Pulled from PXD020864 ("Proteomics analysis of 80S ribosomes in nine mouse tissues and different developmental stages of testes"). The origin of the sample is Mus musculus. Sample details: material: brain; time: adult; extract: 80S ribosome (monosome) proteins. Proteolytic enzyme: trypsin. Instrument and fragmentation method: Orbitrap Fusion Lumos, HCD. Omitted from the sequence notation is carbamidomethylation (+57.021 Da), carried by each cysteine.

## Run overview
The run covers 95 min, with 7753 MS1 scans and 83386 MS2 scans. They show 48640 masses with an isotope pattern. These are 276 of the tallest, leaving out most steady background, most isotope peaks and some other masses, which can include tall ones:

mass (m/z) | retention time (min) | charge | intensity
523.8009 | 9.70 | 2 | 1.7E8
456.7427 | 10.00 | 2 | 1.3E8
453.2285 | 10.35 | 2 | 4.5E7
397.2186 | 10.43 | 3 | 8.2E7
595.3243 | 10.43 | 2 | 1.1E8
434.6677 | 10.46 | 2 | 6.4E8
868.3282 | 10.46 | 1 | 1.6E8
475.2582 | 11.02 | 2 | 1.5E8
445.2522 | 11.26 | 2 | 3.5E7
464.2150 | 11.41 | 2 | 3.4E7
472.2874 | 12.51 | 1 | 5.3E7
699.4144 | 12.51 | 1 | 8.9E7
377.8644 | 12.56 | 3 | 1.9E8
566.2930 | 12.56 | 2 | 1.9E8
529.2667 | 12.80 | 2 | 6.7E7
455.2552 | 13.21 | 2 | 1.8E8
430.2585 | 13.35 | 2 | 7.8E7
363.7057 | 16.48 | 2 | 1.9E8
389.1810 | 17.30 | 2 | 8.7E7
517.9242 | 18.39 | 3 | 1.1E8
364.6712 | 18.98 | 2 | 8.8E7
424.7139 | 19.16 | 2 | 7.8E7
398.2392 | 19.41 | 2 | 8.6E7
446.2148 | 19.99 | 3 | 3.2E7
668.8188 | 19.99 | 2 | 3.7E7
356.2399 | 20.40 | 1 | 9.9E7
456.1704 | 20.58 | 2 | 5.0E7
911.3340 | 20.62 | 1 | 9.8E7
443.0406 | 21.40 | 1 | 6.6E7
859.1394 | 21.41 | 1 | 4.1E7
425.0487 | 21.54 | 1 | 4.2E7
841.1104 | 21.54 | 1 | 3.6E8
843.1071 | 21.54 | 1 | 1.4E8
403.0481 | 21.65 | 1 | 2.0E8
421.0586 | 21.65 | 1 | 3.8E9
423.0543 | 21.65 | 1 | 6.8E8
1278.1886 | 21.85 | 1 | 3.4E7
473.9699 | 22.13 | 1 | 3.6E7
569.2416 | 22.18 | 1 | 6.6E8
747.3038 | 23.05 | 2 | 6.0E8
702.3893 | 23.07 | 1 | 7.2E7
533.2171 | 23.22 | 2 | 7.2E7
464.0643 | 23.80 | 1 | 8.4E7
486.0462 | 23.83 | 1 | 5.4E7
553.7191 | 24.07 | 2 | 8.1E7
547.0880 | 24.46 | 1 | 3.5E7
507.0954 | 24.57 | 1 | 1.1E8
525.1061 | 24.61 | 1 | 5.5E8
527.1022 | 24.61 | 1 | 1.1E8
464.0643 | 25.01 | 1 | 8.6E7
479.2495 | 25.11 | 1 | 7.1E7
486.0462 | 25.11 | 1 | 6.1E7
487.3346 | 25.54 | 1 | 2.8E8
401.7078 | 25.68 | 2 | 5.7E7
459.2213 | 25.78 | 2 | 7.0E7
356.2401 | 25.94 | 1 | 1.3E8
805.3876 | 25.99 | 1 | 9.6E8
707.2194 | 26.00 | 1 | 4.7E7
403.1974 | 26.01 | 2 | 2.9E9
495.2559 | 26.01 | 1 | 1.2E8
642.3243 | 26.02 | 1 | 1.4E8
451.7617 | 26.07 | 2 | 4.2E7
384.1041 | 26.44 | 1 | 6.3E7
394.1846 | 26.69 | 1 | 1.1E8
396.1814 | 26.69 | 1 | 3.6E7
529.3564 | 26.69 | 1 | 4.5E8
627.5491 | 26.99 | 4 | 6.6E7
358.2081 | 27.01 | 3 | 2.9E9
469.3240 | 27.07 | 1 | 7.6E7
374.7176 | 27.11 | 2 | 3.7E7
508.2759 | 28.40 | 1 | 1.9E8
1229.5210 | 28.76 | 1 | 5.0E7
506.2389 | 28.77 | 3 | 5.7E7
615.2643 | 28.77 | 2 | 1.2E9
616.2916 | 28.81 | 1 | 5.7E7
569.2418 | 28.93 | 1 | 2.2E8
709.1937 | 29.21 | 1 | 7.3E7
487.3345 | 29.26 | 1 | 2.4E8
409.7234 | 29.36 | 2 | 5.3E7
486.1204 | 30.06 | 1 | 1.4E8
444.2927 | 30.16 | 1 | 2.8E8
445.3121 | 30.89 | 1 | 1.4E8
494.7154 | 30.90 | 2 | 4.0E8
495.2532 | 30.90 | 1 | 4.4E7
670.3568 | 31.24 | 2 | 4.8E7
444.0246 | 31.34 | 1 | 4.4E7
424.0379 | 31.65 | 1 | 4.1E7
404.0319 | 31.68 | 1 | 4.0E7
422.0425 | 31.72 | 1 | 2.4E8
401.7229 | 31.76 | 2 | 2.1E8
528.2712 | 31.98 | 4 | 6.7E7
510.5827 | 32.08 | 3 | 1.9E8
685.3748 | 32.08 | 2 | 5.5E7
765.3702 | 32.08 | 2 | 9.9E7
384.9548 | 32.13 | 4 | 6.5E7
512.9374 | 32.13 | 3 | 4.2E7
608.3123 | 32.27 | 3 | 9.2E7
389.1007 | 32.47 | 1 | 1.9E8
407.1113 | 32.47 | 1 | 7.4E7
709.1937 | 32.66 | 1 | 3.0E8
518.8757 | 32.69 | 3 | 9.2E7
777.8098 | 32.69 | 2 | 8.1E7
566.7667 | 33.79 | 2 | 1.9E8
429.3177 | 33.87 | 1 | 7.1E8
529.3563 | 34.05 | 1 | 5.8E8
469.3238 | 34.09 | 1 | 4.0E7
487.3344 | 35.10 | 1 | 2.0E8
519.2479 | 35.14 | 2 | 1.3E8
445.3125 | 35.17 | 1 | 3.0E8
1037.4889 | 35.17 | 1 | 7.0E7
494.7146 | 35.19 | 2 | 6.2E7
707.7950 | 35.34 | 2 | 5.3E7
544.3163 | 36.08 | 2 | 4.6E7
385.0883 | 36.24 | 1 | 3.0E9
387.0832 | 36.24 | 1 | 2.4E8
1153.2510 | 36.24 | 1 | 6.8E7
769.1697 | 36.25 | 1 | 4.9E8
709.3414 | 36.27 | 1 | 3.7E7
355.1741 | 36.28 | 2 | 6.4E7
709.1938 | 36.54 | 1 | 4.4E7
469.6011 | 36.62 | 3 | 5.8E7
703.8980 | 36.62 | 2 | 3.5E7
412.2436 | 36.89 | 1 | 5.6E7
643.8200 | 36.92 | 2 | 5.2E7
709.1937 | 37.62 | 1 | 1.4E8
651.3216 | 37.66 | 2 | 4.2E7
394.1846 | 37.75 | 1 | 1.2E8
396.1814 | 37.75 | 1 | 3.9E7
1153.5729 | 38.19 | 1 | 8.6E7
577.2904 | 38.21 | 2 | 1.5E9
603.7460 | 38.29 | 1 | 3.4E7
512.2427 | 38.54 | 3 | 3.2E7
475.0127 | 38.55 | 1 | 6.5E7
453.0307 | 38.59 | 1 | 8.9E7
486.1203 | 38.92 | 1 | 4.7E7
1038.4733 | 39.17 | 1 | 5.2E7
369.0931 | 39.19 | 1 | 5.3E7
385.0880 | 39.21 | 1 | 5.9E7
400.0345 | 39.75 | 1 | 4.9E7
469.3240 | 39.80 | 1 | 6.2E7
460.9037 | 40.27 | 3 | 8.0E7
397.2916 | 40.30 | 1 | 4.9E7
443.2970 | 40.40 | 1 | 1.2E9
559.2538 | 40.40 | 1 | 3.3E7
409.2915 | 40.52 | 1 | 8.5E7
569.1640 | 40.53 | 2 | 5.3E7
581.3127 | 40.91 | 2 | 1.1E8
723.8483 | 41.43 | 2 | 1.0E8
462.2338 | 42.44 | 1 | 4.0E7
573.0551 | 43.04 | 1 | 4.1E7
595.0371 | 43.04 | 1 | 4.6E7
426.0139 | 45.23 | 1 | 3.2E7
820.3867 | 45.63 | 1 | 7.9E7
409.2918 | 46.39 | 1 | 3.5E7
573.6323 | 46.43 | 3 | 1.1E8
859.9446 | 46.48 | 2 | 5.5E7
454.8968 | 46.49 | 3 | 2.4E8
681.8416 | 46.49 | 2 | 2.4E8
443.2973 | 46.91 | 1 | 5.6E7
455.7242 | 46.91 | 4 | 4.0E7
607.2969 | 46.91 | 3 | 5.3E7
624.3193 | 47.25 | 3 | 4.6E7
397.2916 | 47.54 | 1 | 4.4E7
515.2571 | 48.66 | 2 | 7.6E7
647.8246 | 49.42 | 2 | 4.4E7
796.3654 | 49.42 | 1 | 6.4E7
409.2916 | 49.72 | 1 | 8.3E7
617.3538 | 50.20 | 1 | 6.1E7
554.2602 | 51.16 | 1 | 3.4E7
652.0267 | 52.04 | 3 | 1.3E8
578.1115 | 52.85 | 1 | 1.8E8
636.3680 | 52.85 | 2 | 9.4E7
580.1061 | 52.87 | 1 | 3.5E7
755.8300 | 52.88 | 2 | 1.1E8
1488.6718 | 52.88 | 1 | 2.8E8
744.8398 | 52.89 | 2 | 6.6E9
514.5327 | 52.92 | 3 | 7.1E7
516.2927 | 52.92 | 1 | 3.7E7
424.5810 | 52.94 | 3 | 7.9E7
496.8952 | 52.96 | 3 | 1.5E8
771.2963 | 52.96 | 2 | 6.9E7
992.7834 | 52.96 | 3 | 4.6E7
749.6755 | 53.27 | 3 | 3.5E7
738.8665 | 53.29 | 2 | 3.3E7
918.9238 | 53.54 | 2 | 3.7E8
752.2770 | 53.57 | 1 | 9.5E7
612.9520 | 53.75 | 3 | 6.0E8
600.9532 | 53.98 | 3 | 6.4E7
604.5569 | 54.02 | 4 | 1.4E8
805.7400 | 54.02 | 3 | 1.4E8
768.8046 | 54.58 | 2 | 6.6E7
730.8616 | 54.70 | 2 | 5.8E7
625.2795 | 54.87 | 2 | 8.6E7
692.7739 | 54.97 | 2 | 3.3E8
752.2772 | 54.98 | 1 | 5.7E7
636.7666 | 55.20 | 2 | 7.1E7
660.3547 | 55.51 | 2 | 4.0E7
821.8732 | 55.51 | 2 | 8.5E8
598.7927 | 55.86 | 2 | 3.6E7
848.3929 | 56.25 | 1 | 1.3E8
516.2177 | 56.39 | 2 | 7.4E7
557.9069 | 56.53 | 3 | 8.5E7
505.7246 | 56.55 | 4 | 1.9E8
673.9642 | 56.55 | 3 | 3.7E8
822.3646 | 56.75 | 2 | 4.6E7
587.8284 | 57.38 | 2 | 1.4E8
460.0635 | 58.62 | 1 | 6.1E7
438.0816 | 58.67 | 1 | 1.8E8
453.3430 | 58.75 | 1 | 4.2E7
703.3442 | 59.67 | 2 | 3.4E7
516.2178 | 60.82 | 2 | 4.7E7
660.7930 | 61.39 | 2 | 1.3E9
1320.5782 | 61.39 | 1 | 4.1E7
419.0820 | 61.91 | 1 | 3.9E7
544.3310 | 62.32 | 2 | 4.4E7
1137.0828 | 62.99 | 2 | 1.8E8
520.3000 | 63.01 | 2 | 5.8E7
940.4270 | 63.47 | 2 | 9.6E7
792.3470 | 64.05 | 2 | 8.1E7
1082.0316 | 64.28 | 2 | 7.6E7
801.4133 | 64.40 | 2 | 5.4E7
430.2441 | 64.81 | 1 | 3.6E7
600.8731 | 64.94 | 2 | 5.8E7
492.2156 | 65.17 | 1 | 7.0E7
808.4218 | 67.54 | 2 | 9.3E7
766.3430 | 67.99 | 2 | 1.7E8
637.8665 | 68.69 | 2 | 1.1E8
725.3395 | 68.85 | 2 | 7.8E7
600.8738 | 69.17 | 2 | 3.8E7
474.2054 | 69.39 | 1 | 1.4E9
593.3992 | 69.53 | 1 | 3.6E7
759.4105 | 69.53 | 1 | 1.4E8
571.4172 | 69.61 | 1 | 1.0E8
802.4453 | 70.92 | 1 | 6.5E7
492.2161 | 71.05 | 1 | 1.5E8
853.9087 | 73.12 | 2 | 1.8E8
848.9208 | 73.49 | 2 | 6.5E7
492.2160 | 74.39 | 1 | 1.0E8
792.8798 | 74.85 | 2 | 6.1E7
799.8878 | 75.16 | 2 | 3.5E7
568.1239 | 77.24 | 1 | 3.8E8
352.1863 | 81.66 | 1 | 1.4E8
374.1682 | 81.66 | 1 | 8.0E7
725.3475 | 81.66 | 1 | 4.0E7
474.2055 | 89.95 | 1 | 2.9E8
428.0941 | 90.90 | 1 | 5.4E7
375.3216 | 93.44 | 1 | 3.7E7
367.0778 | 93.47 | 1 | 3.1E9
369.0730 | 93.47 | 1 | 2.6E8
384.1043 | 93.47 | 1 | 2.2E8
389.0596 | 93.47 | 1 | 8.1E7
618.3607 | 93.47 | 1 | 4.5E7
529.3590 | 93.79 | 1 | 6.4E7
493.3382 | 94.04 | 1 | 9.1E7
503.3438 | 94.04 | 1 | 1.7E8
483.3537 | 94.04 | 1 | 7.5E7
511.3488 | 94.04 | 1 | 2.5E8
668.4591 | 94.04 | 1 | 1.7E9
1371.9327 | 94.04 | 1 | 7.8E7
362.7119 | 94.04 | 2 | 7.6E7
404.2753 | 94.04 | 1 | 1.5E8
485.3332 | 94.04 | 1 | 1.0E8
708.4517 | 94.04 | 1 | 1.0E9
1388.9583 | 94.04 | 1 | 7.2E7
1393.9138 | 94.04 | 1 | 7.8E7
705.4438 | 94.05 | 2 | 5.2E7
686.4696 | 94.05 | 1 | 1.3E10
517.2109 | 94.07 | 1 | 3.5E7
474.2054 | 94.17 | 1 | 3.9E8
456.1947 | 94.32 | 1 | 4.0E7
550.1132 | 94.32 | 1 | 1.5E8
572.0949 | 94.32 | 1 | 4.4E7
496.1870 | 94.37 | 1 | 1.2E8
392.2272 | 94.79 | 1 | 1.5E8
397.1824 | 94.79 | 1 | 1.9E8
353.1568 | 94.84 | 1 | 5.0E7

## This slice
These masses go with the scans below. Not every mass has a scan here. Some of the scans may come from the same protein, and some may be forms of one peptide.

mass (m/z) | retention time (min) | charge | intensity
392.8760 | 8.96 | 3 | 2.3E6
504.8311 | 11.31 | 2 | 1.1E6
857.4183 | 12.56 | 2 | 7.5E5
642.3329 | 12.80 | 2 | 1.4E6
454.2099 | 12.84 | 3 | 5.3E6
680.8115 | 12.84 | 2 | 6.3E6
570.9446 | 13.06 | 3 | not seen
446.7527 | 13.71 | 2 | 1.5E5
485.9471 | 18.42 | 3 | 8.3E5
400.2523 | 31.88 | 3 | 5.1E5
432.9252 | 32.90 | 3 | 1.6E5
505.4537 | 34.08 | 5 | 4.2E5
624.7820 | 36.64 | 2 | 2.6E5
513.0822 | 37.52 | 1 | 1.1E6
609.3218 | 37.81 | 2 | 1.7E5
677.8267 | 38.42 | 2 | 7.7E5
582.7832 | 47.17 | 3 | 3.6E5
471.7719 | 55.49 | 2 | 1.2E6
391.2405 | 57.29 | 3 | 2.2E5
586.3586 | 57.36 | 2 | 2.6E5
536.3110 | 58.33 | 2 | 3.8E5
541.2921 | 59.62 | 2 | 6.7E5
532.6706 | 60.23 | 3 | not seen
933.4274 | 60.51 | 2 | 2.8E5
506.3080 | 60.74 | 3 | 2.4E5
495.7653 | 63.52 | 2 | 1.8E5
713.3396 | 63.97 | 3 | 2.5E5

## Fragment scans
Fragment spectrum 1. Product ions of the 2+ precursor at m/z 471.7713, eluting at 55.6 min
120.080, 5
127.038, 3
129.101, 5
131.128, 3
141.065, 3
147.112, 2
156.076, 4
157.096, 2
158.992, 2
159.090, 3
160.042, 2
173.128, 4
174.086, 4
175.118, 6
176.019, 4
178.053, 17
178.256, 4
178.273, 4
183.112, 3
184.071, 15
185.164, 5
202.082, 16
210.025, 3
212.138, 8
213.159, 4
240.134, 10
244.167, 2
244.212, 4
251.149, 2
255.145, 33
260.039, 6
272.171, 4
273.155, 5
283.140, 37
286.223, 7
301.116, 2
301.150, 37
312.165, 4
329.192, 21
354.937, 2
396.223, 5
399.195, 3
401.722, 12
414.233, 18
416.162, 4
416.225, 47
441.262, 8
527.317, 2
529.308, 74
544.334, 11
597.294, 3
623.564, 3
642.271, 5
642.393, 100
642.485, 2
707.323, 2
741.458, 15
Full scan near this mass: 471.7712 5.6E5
Proposed sequence: [Carbamyl]-GTVLLSGPR
Assignment confidence: very likely, 85%
Other candidates: none found
From: Large ribosomal subunit protein eL18 (Rpl18, P35980)
Labelled peaks:
175.12: y1
272.17: y2
329.19: y3
416.23: y4
529.31: y5
642.39: y6
741.46: y7
202.08: b2
301.15: b3
414.23: b4
527.32: b5
255.15: y2-NH3
312.17: y3-NH3
399.20: y4-NH3
184.07: b2-H2O
283.14: b3-H2O
396.22: b4-H2O
174.09: a2
273.16: a3
185.16: internal VL-CO
213.16: internal VL

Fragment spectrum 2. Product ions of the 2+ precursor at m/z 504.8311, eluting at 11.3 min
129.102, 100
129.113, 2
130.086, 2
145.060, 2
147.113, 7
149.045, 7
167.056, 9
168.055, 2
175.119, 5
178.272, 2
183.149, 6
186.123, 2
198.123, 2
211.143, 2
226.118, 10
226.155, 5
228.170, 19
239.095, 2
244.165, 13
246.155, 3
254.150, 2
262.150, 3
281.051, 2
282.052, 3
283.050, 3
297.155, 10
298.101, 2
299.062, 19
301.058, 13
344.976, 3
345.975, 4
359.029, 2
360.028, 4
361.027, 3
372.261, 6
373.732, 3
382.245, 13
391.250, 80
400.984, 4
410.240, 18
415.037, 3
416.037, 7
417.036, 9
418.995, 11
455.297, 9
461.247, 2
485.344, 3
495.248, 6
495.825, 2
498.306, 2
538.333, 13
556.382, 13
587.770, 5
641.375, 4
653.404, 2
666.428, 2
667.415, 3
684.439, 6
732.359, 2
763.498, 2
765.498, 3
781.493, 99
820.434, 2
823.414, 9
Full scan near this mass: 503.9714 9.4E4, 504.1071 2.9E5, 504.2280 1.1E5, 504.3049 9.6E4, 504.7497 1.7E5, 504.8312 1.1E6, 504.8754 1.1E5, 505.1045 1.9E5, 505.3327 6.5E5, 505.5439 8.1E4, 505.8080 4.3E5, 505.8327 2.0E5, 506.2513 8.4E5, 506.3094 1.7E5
Proposed sequence: VKPQAIKPK
Assignment confidence: near certain, 99%
Other candidates: none found
From: Large ribosomal subunit protein eL29 (Rpl29, P47915)
Labelled peaks:
147.11: y1
244.17: y2
372.26: y3
485.34: y4
556.38: y5
684.44: y6
781.49: y7
391.25: y7(2+)
455.30: y8(2+)
228.17: b2
765.50: b7
129.10: y1-H2O
130.09: y1-NH3
226.16: y2-H2O
667.42: y6-NH3
211.14: b2-NH3
254.15: b5-NH3(2+)
495.83: precursor-H2O(2+)
198.12: internal PQ-CO
226.12: internal PQ
297.16: internal PQA
410.24: internal PQAI
538.33: internal PQAIK

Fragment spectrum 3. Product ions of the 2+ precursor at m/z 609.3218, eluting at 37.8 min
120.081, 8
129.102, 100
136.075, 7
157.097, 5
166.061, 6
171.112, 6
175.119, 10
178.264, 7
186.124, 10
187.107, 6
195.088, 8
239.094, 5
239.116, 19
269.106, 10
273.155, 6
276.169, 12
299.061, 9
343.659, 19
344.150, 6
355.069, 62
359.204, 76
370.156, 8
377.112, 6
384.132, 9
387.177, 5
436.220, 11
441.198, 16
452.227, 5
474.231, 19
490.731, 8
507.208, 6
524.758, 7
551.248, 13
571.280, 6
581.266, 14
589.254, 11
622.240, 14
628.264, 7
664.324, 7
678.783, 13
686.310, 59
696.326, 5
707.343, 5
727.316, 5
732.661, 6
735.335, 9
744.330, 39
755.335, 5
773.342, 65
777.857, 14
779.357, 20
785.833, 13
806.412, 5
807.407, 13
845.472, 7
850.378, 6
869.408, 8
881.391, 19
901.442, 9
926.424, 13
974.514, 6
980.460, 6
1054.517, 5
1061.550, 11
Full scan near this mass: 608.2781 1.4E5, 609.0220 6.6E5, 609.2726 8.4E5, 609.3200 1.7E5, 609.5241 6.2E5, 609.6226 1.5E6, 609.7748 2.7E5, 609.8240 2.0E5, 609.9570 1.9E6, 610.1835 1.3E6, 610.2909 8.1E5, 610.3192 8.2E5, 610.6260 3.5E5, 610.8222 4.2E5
Proposed sequence: [Carbamyl]-LSEDVEQVKK
Assignment confidence: long shot, 25%
Other candidates: none found
From: Syntaxin-1B (Stx1b, P61264), if the peptide is right
Labelled peaks:
845.47: y7
974.51: y8
1061.55: y9
157.10: b1
926.42: b8-NH3
1054.52: b9-NH3
129.10: a1

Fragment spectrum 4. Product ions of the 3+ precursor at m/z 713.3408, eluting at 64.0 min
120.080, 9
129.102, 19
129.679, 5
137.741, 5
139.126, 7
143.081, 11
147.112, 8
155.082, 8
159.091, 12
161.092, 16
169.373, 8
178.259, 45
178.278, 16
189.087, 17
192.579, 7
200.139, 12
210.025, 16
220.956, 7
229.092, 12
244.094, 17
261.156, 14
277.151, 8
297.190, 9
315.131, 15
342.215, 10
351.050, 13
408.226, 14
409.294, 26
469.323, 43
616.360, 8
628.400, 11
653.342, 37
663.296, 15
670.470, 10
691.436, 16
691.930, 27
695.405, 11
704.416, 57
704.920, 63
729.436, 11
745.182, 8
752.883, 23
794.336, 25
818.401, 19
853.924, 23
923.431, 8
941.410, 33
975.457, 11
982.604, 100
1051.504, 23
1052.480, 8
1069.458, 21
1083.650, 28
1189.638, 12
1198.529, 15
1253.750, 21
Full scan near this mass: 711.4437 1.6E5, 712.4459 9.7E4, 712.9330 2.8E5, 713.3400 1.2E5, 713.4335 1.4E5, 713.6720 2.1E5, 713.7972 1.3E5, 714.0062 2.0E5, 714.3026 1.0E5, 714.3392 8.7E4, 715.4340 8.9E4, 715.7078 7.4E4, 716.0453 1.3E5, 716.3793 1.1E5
Proposed sequence: STNEAMEWMNSKLNLQNK
Assignment confidence: very likely, 90%
Other candidates: none found
From: Heat shock 70 kDa protein 4 (Hspa4, Q61316)
Labelled peaks:
147.11: y1
261.16: y2
729.44: y6
1189.64: y10
752.88: y12(2+)
818.40: y13(2+)
853.92: y14(2+)
975.46: y16(2+)
189.09: b2
129.10: y1-H2O
161.09: a2
159.09: imm(W)

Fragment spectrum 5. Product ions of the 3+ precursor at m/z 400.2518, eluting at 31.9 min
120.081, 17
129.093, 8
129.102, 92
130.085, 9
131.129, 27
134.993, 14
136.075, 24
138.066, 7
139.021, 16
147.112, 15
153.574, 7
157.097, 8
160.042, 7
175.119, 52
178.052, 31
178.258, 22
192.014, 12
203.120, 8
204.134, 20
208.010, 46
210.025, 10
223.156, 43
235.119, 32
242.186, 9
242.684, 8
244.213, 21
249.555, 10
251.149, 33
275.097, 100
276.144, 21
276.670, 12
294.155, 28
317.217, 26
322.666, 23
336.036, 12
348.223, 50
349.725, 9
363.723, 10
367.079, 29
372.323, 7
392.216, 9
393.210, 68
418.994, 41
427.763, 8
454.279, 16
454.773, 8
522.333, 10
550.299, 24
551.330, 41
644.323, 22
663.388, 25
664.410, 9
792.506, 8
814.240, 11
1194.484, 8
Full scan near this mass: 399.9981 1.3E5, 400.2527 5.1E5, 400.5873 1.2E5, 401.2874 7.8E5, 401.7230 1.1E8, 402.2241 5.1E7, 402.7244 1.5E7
Proposed sequence: GVHIKLPHLGK
Assignment confidence: near certain, 99%
Other candidates: none found
From: Creatine kinase B-type (Ckb, Q04447)
Labelled peaks:
147.11: y1
204.13: y2
317.22: y3
454.28: y4
551.33: y5
664.41: y6
792.51: y7
348.22: y9(3+)
157.10: b2
294.16: b3
130.09: y1-NH3
276.14: b3-H2O
129.10: a2

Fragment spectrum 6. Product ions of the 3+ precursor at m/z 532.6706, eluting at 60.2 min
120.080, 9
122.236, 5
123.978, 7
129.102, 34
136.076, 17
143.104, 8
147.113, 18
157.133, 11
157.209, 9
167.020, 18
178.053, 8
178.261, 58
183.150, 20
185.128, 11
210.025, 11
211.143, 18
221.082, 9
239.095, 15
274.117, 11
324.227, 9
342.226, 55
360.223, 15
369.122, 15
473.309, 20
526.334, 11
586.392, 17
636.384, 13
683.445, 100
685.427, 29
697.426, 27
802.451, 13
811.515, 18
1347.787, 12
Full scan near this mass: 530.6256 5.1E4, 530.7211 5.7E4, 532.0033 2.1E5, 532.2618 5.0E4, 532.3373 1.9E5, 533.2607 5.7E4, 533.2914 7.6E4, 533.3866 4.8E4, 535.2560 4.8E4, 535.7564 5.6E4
Proposed sequence: not identified
Several fragments fit a peptide of similar m/z: IAKPLSSLTPLIAAAK, 3+, precursor 532.00. Ions: y1 147.11, b2 185.13, y4 360.22, y5 473.31, y6 586.39, y7 683.45, b7 697.43

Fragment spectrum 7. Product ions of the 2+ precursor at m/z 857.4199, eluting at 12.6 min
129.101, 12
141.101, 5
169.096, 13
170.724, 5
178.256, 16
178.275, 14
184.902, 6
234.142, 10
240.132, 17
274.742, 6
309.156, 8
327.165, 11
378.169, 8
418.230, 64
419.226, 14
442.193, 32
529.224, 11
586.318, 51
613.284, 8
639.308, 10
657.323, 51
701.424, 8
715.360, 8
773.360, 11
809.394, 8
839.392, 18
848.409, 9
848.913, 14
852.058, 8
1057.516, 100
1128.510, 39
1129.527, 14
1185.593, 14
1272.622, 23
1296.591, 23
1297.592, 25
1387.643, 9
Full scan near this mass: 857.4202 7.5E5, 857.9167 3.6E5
Proposed sequence: PAASDSKPSSAEPAPSSK
Assignment confidence: near certain, 99%
Other candidates: none found
From: Brain acid soluble protein 1 (Basp1, Q91XV3)
Labelled peaks:
234.14: y2
418.23: y4
586.32: y6
715.36: y7
1057.52: y11
1185.59: y12
1272.62: y13
1387.64: y14
773.36: y16(2+)
169.10: b2
240.13: b3
327.17: b4
442.19: b5
529.22: b6
657.32: b7
1128.51: b12
613.28: b13(2+)
1296.59: b14
129.10: y1-H2O
309.16: b4-H2O
639.31: b7-H2O
141.10: a2
848.41: precursor-H2O(2+)
848.91: precursor-NH3(2+)
1297.59: b14+i

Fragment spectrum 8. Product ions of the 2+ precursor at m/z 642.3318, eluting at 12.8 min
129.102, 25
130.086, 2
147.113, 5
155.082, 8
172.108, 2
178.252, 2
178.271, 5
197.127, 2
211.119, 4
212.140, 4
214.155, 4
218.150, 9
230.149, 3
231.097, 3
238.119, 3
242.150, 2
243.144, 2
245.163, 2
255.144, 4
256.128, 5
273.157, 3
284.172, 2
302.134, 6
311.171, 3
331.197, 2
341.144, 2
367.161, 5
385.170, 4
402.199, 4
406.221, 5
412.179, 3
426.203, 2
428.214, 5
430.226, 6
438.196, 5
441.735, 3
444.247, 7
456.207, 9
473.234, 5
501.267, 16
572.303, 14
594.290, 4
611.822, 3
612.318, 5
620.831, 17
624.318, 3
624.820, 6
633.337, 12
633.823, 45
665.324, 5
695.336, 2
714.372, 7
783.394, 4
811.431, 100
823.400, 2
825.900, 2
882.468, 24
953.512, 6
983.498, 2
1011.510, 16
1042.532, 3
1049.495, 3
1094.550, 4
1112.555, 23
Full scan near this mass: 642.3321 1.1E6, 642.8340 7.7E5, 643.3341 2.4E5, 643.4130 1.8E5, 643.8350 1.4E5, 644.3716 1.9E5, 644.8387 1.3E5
Proposed sequence: [Carbamyl]-KTEAPAAAGPEAK
Assignment confidence: very likely, 85%
Other candidates: none found
From: Brain acid soluble protein 1 (Basp1, Q91XV3)
Labelled peaks:
147.11: y1
218.15: y2
444.25: y4
501.27: y5
572.30: y6
714.37: y8
811.43: y9
406.22: y9(2+)
882.47: y10
441.74: y10(2+)
1011.51: y11
1112.56: y12
172.11: b1
273.16: b2
402.20: b3
473.23: b4
783.39: b8
129.10: y1-H2O
130.09: y1-NH3
1094.55: y12-H2O
255.14: b2-H2O
256.13: b2-NH3
385.17: b3-NH3
456.21: b4-NH3
695.34: b7-NH3
823.40: b9-NH3
1049.50: b11-NH3
245.16: a2
633.82: precursor-NH3(2+)
155.08: internal GP
231.10: internal TE
302.13: internal TEA
311.17: internal APAA

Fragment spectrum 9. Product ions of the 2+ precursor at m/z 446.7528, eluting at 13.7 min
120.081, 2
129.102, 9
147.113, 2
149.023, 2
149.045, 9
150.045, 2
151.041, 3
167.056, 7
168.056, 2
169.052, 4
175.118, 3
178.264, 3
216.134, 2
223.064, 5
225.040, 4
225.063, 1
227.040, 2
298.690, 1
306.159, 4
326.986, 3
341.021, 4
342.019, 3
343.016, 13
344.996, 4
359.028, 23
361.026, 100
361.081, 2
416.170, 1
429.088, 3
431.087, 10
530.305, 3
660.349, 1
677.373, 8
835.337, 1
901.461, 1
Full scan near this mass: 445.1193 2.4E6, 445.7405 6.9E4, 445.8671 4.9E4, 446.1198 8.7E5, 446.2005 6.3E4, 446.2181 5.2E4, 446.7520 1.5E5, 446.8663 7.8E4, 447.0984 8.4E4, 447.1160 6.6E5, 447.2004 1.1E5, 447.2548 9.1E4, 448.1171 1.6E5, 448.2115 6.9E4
Proposed sequence: SKFANLGR
Assignment confidence: very likely, 90%
Other candidates: none found
From: Phosphatase and actin regulator 1 (Phactr1, Q2M3X8)
Labelled peaks:
175.12: y1
530.31: y5
677.37: y6
216.13: b2
660.35: y6-NH3
120.08: imm(F)

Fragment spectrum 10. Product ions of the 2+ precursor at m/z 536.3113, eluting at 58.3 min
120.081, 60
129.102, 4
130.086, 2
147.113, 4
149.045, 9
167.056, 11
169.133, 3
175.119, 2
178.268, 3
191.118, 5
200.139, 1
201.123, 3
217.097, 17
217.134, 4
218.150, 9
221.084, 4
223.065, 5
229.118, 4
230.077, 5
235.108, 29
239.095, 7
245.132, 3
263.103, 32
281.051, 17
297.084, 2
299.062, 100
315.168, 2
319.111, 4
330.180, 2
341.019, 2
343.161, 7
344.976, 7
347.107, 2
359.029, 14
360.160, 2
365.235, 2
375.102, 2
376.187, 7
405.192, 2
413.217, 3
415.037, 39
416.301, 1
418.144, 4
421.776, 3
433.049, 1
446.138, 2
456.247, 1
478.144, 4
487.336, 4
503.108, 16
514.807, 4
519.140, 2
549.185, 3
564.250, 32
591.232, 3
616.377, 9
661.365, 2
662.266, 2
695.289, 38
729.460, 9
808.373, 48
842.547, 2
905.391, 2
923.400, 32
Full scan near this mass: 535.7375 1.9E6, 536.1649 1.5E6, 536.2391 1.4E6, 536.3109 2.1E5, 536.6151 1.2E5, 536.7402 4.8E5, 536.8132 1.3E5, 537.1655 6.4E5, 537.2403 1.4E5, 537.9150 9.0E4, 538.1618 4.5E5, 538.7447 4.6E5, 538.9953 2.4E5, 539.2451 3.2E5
Proposed sequence: [Carbamyl]-GELLEAIKR
Assignment confidence: long shot, 35%
Other candidates: none found
From: Superoxide dismutase [Mn], mitochondrial (Sod2, P09671), if the peptide is right
Labelled peaks:
175.12: y1
416.30: y3
487.34: y4
616.38: y5
729.46: y6
365.24: y6(2+)
842.55: y7
421.78: y7(2+)
230.08: b2
343.16: b3
456.25: b4
315.17: a3

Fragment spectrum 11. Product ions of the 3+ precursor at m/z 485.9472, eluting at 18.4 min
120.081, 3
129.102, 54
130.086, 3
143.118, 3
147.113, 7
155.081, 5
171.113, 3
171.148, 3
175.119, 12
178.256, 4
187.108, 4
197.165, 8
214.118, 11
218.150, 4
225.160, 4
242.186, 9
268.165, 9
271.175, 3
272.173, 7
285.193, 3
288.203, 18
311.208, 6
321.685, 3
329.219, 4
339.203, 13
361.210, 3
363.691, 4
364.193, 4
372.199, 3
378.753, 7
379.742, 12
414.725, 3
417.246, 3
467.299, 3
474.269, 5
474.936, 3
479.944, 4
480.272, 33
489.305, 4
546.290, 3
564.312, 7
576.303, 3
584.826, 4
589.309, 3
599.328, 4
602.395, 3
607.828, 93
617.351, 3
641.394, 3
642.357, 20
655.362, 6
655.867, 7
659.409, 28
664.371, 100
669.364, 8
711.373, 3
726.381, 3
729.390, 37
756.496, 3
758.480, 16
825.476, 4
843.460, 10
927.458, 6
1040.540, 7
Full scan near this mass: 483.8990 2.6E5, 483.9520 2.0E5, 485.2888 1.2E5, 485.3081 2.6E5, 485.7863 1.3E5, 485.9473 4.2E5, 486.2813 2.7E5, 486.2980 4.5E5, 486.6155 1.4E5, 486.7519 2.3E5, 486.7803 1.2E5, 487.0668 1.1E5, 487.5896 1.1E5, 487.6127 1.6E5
Proposed sequence: KLSQRPTVEELR
Assignment confidence: near certain, 99%
Other candidates: none found
From: Phosphatase and actin regulator 1 (Phactr1, Q2M3X8)
Labelled peaks:
175.12: y1
288.20: y2
417.25: y3
546.29: y4
843.46: y7
564.31: y9(2+)
607.83: y10(2+)
664.37: y11(2+)
242.19: b2
329.22: b3
584.83: b10(2+)
271.18: y2-NH3
655.36: y11-H2O(2+)
225.16: b2-NH3
311.21: b3-H2O
576.30: b10-NH3(2+)
479.94: precursor-H2O(3+)
480.27: precursor-NH3(3+)
372.20: internal SQR
655.87: y11-H2O(2+)+i
Probably mixed in: GGVVGIKVDK, 2+, precursor 486.30. Ions: y1 147.11, b3 214.12, y3 361.21, y4 489.31, y6 659.41, y7 758.48

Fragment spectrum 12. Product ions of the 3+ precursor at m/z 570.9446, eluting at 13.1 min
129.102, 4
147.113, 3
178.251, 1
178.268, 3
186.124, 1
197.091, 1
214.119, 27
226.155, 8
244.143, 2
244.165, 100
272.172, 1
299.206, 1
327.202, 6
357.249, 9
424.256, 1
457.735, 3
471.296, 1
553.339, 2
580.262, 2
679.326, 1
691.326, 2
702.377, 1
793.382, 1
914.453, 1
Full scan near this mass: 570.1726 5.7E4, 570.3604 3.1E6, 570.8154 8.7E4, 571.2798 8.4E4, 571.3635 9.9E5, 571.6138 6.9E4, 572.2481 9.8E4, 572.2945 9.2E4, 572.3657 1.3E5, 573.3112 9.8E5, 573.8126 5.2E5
Proposed sequence: HHAAYVNNLNATEEK
Assignment confidence: very likely, 90%
Other candidates: none found
From: Superoxide dismutase [Mn], mitochondrial (Sod2, P09671)
Labelled peaks:
147.11: y1
691.33: y6
580.26: b5
679.33: b6
793.38: b7
129.10: y1-H2O

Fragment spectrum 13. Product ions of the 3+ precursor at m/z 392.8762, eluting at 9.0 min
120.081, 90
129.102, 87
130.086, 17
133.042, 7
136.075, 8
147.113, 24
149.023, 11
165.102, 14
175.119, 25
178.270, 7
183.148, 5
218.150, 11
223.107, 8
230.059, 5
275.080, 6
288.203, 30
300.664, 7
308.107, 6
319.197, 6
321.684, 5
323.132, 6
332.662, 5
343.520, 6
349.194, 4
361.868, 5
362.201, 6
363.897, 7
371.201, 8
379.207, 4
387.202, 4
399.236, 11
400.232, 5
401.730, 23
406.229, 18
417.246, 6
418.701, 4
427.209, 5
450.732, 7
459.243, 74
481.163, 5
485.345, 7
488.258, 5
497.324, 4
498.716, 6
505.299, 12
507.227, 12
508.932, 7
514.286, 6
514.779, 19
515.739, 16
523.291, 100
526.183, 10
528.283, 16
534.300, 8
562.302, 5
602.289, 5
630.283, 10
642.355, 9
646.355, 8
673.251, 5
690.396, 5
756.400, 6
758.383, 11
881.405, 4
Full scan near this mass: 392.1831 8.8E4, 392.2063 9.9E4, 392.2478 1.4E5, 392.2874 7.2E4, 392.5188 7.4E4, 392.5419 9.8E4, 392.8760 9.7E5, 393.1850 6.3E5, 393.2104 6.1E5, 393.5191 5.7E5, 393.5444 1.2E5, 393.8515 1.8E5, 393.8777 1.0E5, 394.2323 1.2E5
Proposed sequence: MKDRTQELR
Assignment confidence: near certain, 99%
Other candidates: none found
From: Syntaxin-1B (Stx1b, P61264) (or a close relative)
Labelled peaks:
175.12: y1
288.20: y2
417.25: y3
646.36: y5
401.73: y6(2+)
459.24: y7(2+)
523.29: y8(2+)
349.19: y8(3+)
399.24: y3-H2O
528.28: y4-NH3
450.73: y7-NH3(2+)
514.29: y8-H2O(2+)
514.78: y8-NH3(2+)
387.20: precursor-NH3(3+)
400.23: internal KDR

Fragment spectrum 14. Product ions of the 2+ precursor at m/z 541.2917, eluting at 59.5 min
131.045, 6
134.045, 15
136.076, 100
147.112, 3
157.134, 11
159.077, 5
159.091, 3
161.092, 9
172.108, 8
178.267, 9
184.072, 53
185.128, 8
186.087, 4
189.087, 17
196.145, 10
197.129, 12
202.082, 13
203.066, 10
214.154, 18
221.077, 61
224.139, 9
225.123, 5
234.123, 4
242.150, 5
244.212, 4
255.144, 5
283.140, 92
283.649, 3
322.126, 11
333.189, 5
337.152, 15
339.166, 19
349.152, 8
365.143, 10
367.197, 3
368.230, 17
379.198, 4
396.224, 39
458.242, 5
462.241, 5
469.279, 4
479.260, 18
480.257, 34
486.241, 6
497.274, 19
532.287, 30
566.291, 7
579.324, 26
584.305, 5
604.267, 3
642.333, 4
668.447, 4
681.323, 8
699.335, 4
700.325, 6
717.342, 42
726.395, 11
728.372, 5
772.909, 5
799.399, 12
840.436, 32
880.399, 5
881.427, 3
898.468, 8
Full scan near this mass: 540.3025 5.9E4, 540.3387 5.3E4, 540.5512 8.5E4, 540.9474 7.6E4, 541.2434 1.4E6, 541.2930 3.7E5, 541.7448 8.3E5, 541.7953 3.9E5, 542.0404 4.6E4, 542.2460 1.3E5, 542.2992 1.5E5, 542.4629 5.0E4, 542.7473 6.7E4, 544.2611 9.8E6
Proposed sequence: QLNFVFTGR
Assignment confidence: near certain, 99%
Other candidates: none found
From: Phospholipid-transporting ATPase IA (Atp8a1, P70704)
Labelled peaks:
333.19: y3
480.26: y4
579.32: y5
726.40: y6
840.44: y7
242.15: b2
224.14: b2-H2O
225.12: b2-NH3
339.17: b3-NH3
214.15: a2
532.29: precursor-H2O(2+)

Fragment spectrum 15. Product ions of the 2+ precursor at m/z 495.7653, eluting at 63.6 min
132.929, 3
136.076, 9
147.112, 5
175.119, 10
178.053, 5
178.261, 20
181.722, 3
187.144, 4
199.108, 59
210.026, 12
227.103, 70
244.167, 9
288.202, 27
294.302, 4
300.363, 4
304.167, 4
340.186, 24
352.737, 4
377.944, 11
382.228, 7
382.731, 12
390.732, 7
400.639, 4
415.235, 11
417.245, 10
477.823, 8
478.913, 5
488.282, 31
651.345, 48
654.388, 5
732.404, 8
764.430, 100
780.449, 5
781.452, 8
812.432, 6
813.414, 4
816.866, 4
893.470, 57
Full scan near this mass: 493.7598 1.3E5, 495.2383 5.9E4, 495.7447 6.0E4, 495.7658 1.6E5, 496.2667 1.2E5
Proposed sequence: PELYAELR
Assignment confidence: near certain, 99%
Other candidates: none found
From: Creatine kinase B-type (Ckb, Q04447)
Labelled peaks:
175.12: y1
288.20: y2
417.25: y3
488.28: y4
651.35: y5
764.43: y6
893.47: y7
227.10: b2
340.19: b3
199.11: a2
136.08: imm(Y)

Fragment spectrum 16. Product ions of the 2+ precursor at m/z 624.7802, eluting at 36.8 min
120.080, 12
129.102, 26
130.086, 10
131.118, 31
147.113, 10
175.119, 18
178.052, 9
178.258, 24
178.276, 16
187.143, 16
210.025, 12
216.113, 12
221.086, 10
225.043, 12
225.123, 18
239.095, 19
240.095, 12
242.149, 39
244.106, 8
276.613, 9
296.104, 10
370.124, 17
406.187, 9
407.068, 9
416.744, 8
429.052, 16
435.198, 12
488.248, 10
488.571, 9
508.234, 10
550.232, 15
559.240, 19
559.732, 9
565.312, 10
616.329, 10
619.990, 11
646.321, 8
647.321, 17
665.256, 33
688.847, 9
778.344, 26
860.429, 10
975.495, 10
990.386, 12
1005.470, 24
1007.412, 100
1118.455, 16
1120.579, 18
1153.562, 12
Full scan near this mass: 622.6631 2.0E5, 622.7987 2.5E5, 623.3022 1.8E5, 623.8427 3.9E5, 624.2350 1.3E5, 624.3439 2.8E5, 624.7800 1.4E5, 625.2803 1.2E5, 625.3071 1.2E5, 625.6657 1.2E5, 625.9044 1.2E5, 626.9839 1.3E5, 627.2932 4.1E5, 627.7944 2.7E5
Proposed sequence: LQNDLDDMER
Assignment confidence: near certain, 99%
Other candidates: none found
From: Coiled-coil domain-containing protein 136 (Ccdc136, Q3TVA9)
Labelled peaks:
175.12: y1
435.20: y3
550.23: y4
665.26: y5
778.34: y6
1007.41: y8
242.15: b2
990.39: y8-NH3
1118.46: y9-NH3
559.24: y9-H2O(2+)
559.73: y9-NH3(2+)
225.12: b2-NH3

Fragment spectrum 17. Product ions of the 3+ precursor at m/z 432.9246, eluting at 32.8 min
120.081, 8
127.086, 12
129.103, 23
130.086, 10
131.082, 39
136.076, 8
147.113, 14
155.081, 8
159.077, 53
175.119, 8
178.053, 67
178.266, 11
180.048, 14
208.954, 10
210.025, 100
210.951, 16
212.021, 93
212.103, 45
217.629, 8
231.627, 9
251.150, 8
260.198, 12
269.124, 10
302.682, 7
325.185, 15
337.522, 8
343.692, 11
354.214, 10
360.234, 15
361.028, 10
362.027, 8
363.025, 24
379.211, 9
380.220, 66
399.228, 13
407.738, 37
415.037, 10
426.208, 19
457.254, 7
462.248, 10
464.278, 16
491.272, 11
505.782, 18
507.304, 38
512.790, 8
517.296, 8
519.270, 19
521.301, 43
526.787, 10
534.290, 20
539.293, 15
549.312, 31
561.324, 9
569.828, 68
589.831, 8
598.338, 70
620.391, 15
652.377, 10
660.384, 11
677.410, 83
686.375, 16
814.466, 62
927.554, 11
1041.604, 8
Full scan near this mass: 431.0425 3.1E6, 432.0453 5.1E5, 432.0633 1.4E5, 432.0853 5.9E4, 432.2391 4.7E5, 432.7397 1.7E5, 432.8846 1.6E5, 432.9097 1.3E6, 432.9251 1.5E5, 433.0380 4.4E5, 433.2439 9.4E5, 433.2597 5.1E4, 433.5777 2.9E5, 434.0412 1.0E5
Proposed sequence: no confident match

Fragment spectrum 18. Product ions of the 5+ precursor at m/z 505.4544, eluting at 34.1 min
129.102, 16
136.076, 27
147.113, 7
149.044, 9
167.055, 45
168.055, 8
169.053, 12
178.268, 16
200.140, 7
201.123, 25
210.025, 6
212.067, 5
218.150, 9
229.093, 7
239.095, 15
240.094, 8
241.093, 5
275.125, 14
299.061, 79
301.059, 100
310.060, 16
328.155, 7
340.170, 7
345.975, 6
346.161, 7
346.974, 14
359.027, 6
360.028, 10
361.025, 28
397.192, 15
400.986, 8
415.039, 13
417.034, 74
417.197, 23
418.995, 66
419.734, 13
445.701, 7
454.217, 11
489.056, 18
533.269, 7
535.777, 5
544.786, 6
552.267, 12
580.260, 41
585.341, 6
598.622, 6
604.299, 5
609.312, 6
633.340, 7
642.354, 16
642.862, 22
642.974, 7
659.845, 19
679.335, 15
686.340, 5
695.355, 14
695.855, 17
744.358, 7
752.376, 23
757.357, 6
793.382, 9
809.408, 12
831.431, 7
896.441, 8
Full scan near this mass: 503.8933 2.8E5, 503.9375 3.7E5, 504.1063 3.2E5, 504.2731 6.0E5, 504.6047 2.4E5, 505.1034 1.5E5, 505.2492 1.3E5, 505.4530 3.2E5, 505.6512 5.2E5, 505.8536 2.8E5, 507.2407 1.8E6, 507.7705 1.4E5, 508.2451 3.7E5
Compared with scan 12, this peptide measures about 812.42 Da heavier. Recurring here: that scan's b5, b6, b7 and y1.
Proposed sequence: HHAAYVNNLNATEEKYHEALAK
Assignment confidence: near certain, 99%
Other candidates: none found
From: Superoxide dismutase [Mn], mitochondrial (Sod2, P09671)
Labelled peaks:
147.11: y1
218.15: y2
831.43: y7
544.79: y9(2+)
609.31: y10(2+)
659.85: y11(2+)
695.36: y12(2+)
752.38: y13(2+)
275.13: b2
346.16: b3
417.20: b4
580.26: b5
679.34: b6
340.17: b6(2+)
793.38: b7
397.19: b7(2+)
454.22: b8(2+)
129.10: y1-H2O
200.14: y2-H2O
201.12: y2-NH3
535.78: y9-H2O(2+)
686.34: y12-H2O(2+)
328.16: b3-H2O
445.70: b8-NH3(2+)
552.27: a5
136.08: imm(Y)
695.86: y12(2+)+i

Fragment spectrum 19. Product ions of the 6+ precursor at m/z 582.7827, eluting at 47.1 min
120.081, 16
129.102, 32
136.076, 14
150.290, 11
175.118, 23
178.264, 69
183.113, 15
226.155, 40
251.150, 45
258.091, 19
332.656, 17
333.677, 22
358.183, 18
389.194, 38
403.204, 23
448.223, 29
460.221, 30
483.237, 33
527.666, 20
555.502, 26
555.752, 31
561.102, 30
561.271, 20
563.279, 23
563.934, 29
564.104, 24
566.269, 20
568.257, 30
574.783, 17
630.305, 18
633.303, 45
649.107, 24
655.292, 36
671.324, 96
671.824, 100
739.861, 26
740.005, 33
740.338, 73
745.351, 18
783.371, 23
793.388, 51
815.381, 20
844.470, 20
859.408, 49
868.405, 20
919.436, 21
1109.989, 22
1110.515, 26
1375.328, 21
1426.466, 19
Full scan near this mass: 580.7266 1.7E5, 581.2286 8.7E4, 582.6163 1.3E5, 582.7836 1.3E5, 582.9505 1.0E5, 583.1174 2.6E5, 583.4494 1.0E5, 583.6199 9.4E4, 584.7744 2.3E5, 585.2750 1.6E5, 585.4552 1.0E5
Proposed sequence: LHNFHQLSAPKPCFTFSHPNRDPMIDNNR isolated at M+1
Assignment confidence: likely, 80%
Other candidates: LHNFHQLSAPKPCFTFSHPN[Deamidated]RDPMIDNNR - long shot, 5%
From: Protein arginine N-methyltransferase 5 (Prmt5, Q8CIG8)
Labelled peaks for the first candidate:
175.12: y1
403.20: y3
859.41: y7
671.32: y11(2+)
739.86: y12(2+)
783.37: y13(2+)
740.01: y18(3+)
251.15: b2
389.19: b6(2+)
483.24: internal PKPC
630.31: internal PKPCF
120.08: imm(F)
671.82: y11(2+)+i
740.34: y18(3+)+i

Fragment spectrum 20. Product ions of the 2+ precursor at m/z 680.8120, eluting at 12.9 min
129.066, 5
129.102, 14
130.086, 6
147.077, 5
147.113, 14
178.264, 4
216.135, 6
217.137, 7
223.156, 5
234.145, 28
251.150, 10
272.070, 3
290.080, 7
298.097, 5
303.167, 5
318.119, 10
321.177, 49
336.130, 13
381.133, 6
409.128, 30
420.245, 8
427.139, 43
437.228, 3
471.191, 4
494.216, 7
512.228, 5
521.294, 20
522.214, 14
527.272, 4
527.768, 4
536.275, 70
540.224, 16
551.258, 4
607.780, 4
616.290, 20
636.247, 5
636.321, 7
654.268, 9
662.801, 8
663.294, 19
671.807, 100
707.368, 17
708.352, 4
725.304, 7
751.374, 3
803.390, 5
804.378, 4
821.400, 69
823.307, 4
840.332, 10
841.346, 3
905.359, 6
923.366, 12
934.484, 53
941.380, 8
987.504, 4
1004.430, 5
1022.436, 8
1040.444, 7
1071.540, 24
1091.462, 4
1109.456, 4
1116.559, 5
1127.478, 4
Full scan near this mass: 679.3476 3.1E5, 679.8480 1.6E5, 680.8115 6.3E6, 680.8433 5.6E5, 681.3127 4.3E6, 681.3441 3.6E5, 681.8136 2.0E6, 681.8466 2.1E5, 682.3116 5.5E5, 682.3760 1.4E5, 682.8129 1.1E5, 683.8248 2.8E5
Proposed sequence: ECHLNADTVSSK
Assignment confidence: near certain, 99%
Other candidates: none found
From: AP-2 complex subunit beta (Ap2b1, Q9DBG3)
Labelled peaks:
147.11: y1
234.15: y2
321.18: y3
420.25: y4
521.29: y5
636.32: y6
821.40: y8
934.48: y9
1071.54: y10
536.28: y10(2+)
616.29: y11(2+)
290.08: b2
427.14: b3
540.22: b4
654.27: b5
725.30: b6
840.33: b7
941.38: b8
471.19: b8(2+)
1040.44: b9
1127.48: b10
129.10: y1-H2O
130.09: y1-NH3
216.14: y2-H2O
303.17: y3-H2O
803.39: y8-H2O
804.38: y8-NH3
527.27: y10-H2O(2+)
607.78: y11-NH3(2+)
272.07: b2-H2O
409.13: b3-H2O
522.21: b4-H2O
823.31: b7-NH3
923.37: b8-H2O
1022.44: b9-H2O
512.23: a4
671.81: precursor-H2O(2+)
223.16: internal HL-CO
251.15: internal HL
298.10: internal CH

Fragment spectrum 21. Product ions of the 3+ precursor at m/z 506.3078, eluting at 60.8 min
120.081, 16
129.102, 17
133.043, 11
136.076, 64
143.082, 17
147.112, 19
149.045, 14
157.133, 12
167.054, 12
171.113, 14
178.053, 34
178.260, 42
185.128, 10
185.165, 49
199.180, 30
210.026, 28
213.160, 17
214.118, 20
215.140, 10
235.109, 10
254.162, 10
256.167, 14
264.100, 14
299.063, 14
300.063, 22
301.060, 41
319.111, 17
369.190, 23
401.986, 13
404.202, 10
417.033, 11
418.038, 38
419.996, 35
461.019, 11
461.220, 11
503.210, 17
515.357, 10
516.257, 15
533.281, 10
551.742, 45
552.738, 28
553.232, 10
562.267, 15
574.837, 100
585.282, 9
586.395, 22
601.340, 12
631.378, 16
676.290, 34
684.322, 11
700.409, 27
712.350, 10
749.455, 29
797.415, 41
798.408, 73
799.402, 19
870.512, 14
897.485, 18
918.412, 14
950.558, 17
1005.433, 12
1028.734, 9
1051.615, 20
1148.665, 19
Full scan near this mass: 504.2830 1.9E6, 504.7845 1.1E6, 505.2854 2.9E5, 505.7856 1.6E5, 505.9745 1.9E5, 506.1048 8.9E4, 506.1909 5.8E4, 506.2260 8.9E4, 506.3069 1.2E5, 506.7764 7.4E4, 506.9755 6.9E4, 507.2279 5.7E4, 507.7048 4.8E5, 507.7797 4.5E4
Proposed sequence: AAILPTSIFLTNKK
Assignment confidence: very likely, 90%
Other candidates: none found
From: Protein arginine N-methyltransferase 5 (Prmt5, Q8CIG8)
Labelled peaks:
147.11: y1
950.56: y8
1051.62: y9
1148.67: y10
574.84: y10(2+)
631.38: y11(2+)
143.08: b2
256.17: b3
129.10: y1-H2O
749.46: b8-H2O
120.08: imm(F)

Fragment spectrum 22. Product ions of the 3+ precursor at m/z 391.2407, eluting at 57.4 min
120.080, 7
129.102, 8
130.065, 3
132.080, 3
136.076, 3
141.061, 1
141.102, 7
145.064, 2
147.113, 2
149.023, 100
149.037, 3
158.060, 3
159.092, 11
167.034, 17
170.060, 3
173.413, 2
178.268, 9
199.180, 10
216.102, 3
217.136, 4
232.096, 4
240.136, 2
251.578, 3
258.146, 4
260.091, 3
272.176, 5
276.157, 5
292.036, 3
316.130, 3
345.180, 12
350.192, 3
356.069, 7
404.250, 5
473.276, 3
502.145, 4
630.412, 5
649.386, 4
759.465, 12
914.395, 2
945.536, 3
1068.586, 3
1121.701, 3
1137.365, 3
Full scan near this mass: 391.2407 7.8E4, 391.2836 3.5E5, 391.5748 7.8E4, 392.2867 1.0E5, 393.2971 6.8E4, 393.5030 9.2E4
Proposed sequence: IIWELIKEK
Assignment confidence: near certain, 99%
Other candidates: none found
From: Isocitrate dehydrogenase [NADP] cytoplasmic (Idh1, O88844)
Labelled peaks:
147.11: y1
276.16: y2
404.25: y3
630.41: y5
759.47: y6
945.54: y7
473.28: y7(2+)
129.10: y1-H2O
258.15: y2-H2O
199.18: a2
159.09: imm(W)

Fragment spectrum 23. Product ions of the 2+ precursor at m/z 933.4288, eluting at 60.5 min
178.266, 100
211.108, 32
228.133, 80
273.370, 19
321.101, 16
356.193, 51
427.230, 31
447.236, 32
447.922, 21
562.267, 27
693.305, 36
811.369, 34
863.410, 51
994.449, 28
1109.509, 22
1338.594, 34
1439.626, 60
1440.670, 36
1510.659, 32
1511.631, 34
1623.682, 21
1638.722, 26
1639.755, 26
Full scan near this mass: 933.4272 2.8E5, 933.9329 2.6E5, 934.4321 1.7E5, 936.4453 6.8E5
Proposed sequence: VQQATTENMGLMDNWK
Assignment confidence: near certain, 99%
Other candidates: none found
From: CAP-Gly domain-containing linker protein 2 (Clip2, Q9Z0H8)
Labelled peaks:
447.24: y3
562.27: y4
693.31: y5
863.41: y7
994.45: y8
1338.59: y11
1439.63: y12
1510.66: y13
1638.72: y14
228.13: b2
356.19: b3
427.23: b4
211.11: b2-NH3

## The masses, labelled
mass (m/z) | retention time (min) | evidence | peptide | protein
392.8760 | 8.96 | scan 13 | MKDRTQELR | Stx1b (or a close relative)
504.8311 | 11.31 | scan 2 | VKPQAIKPK | Rpl29
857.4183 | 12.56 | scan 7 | PAASDSKPSSAEPAPSSK | Basp1
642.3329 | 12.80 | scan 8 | [Carbamyl]-KTEAPAAAGPEAK | Basp1
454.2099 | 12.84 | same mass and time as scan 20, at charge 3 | ECHLNADTVSSK | Ap2b1
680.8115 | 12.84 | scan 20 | ECHLNADTVSSK | Ap2b1
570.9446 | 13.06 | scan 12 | HHAAYVNNLNATEEK | Sod2
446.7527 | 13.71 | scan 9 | SKFANLGR | Phactr1
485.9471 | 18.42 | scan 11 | KLSQRPTVEELR | Phactr1
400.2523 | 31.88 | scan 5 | GVHIKLPHLGK | Ckb
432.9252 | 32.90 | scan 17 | unassigned | -
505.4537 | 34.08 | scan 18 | HHAAYVNNLNATEEKYHEALAK | Sod2
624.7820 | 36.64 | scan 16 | LQNDLDDMER | Ccdc136
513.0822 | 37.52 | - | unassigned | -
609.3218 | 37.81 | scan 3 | [Carbamyl]-LSEDVEQVKK (only a guess) | Stx1b, if the peptide is right
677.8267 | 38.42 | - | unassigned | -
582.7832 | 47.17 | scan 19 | LHNFHQLSAPKPCFTFSHPNRDPMIDNNR isolated at M+1 (uncertain) | Prmt5
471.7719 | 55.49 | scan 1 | [Carbamyl]-GTVLLSGPR | Rpl18
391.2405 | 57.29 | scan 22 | IIWELIKEK | Idh1
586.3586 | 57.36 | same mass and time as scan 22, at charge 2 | IIWELIKEK | Idh1
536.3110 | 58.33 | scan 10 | [Carbamyl]-GELLEAIKR (only a guess) | Sod2, if the peptide is right
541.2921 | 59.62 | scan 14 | QLNFVFTGR | Atp8a1
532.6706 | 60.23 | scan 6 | unassigned | -
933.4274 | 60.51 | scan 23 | VQQATTENMGLMDNWK | Clip2
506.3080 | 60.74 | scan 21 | AAILPTSIFLTNKK | Prmt5
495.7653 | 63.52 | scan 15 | PELYAELR | Ckb
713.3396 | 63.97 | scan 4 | STNEAMEWMNSKLNLQNK | Hspa4

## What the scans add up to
- Scans 5 and 15: 2 peptides of Creatine kinase B-type (Ckb, Q04447). These scans cover residues 36-43 and 294-304 of its 381 residues.
- Scans 7 and 8: 2 peptides of Brain acid soluble protein 1 (Basp1, Q91XV3). These scans cover residues 147-159 and 164-181 of its 226 residues.
- Scans 9 and 11: 2 peptides of Phosphatase and actin regulator 1 (Phactr1, Q2M3X8). These scans cover residues 111-118 and 503-514 of its 580 residues.
- Scans 12 and 18: 2 peptides of Superoxide dismutase [Mn], mitochondrial (Sod2, P09671). These scans cover residues 54-75 of its 222 residues. Scan 10 may belong here too.
- Scans 19 and 21: 2 peptides of Protein arginine N-methyltransferase 5 (Prmt5, Q8CIG8). These scans cover residues 228-241 and 506-534 of its 637 residues.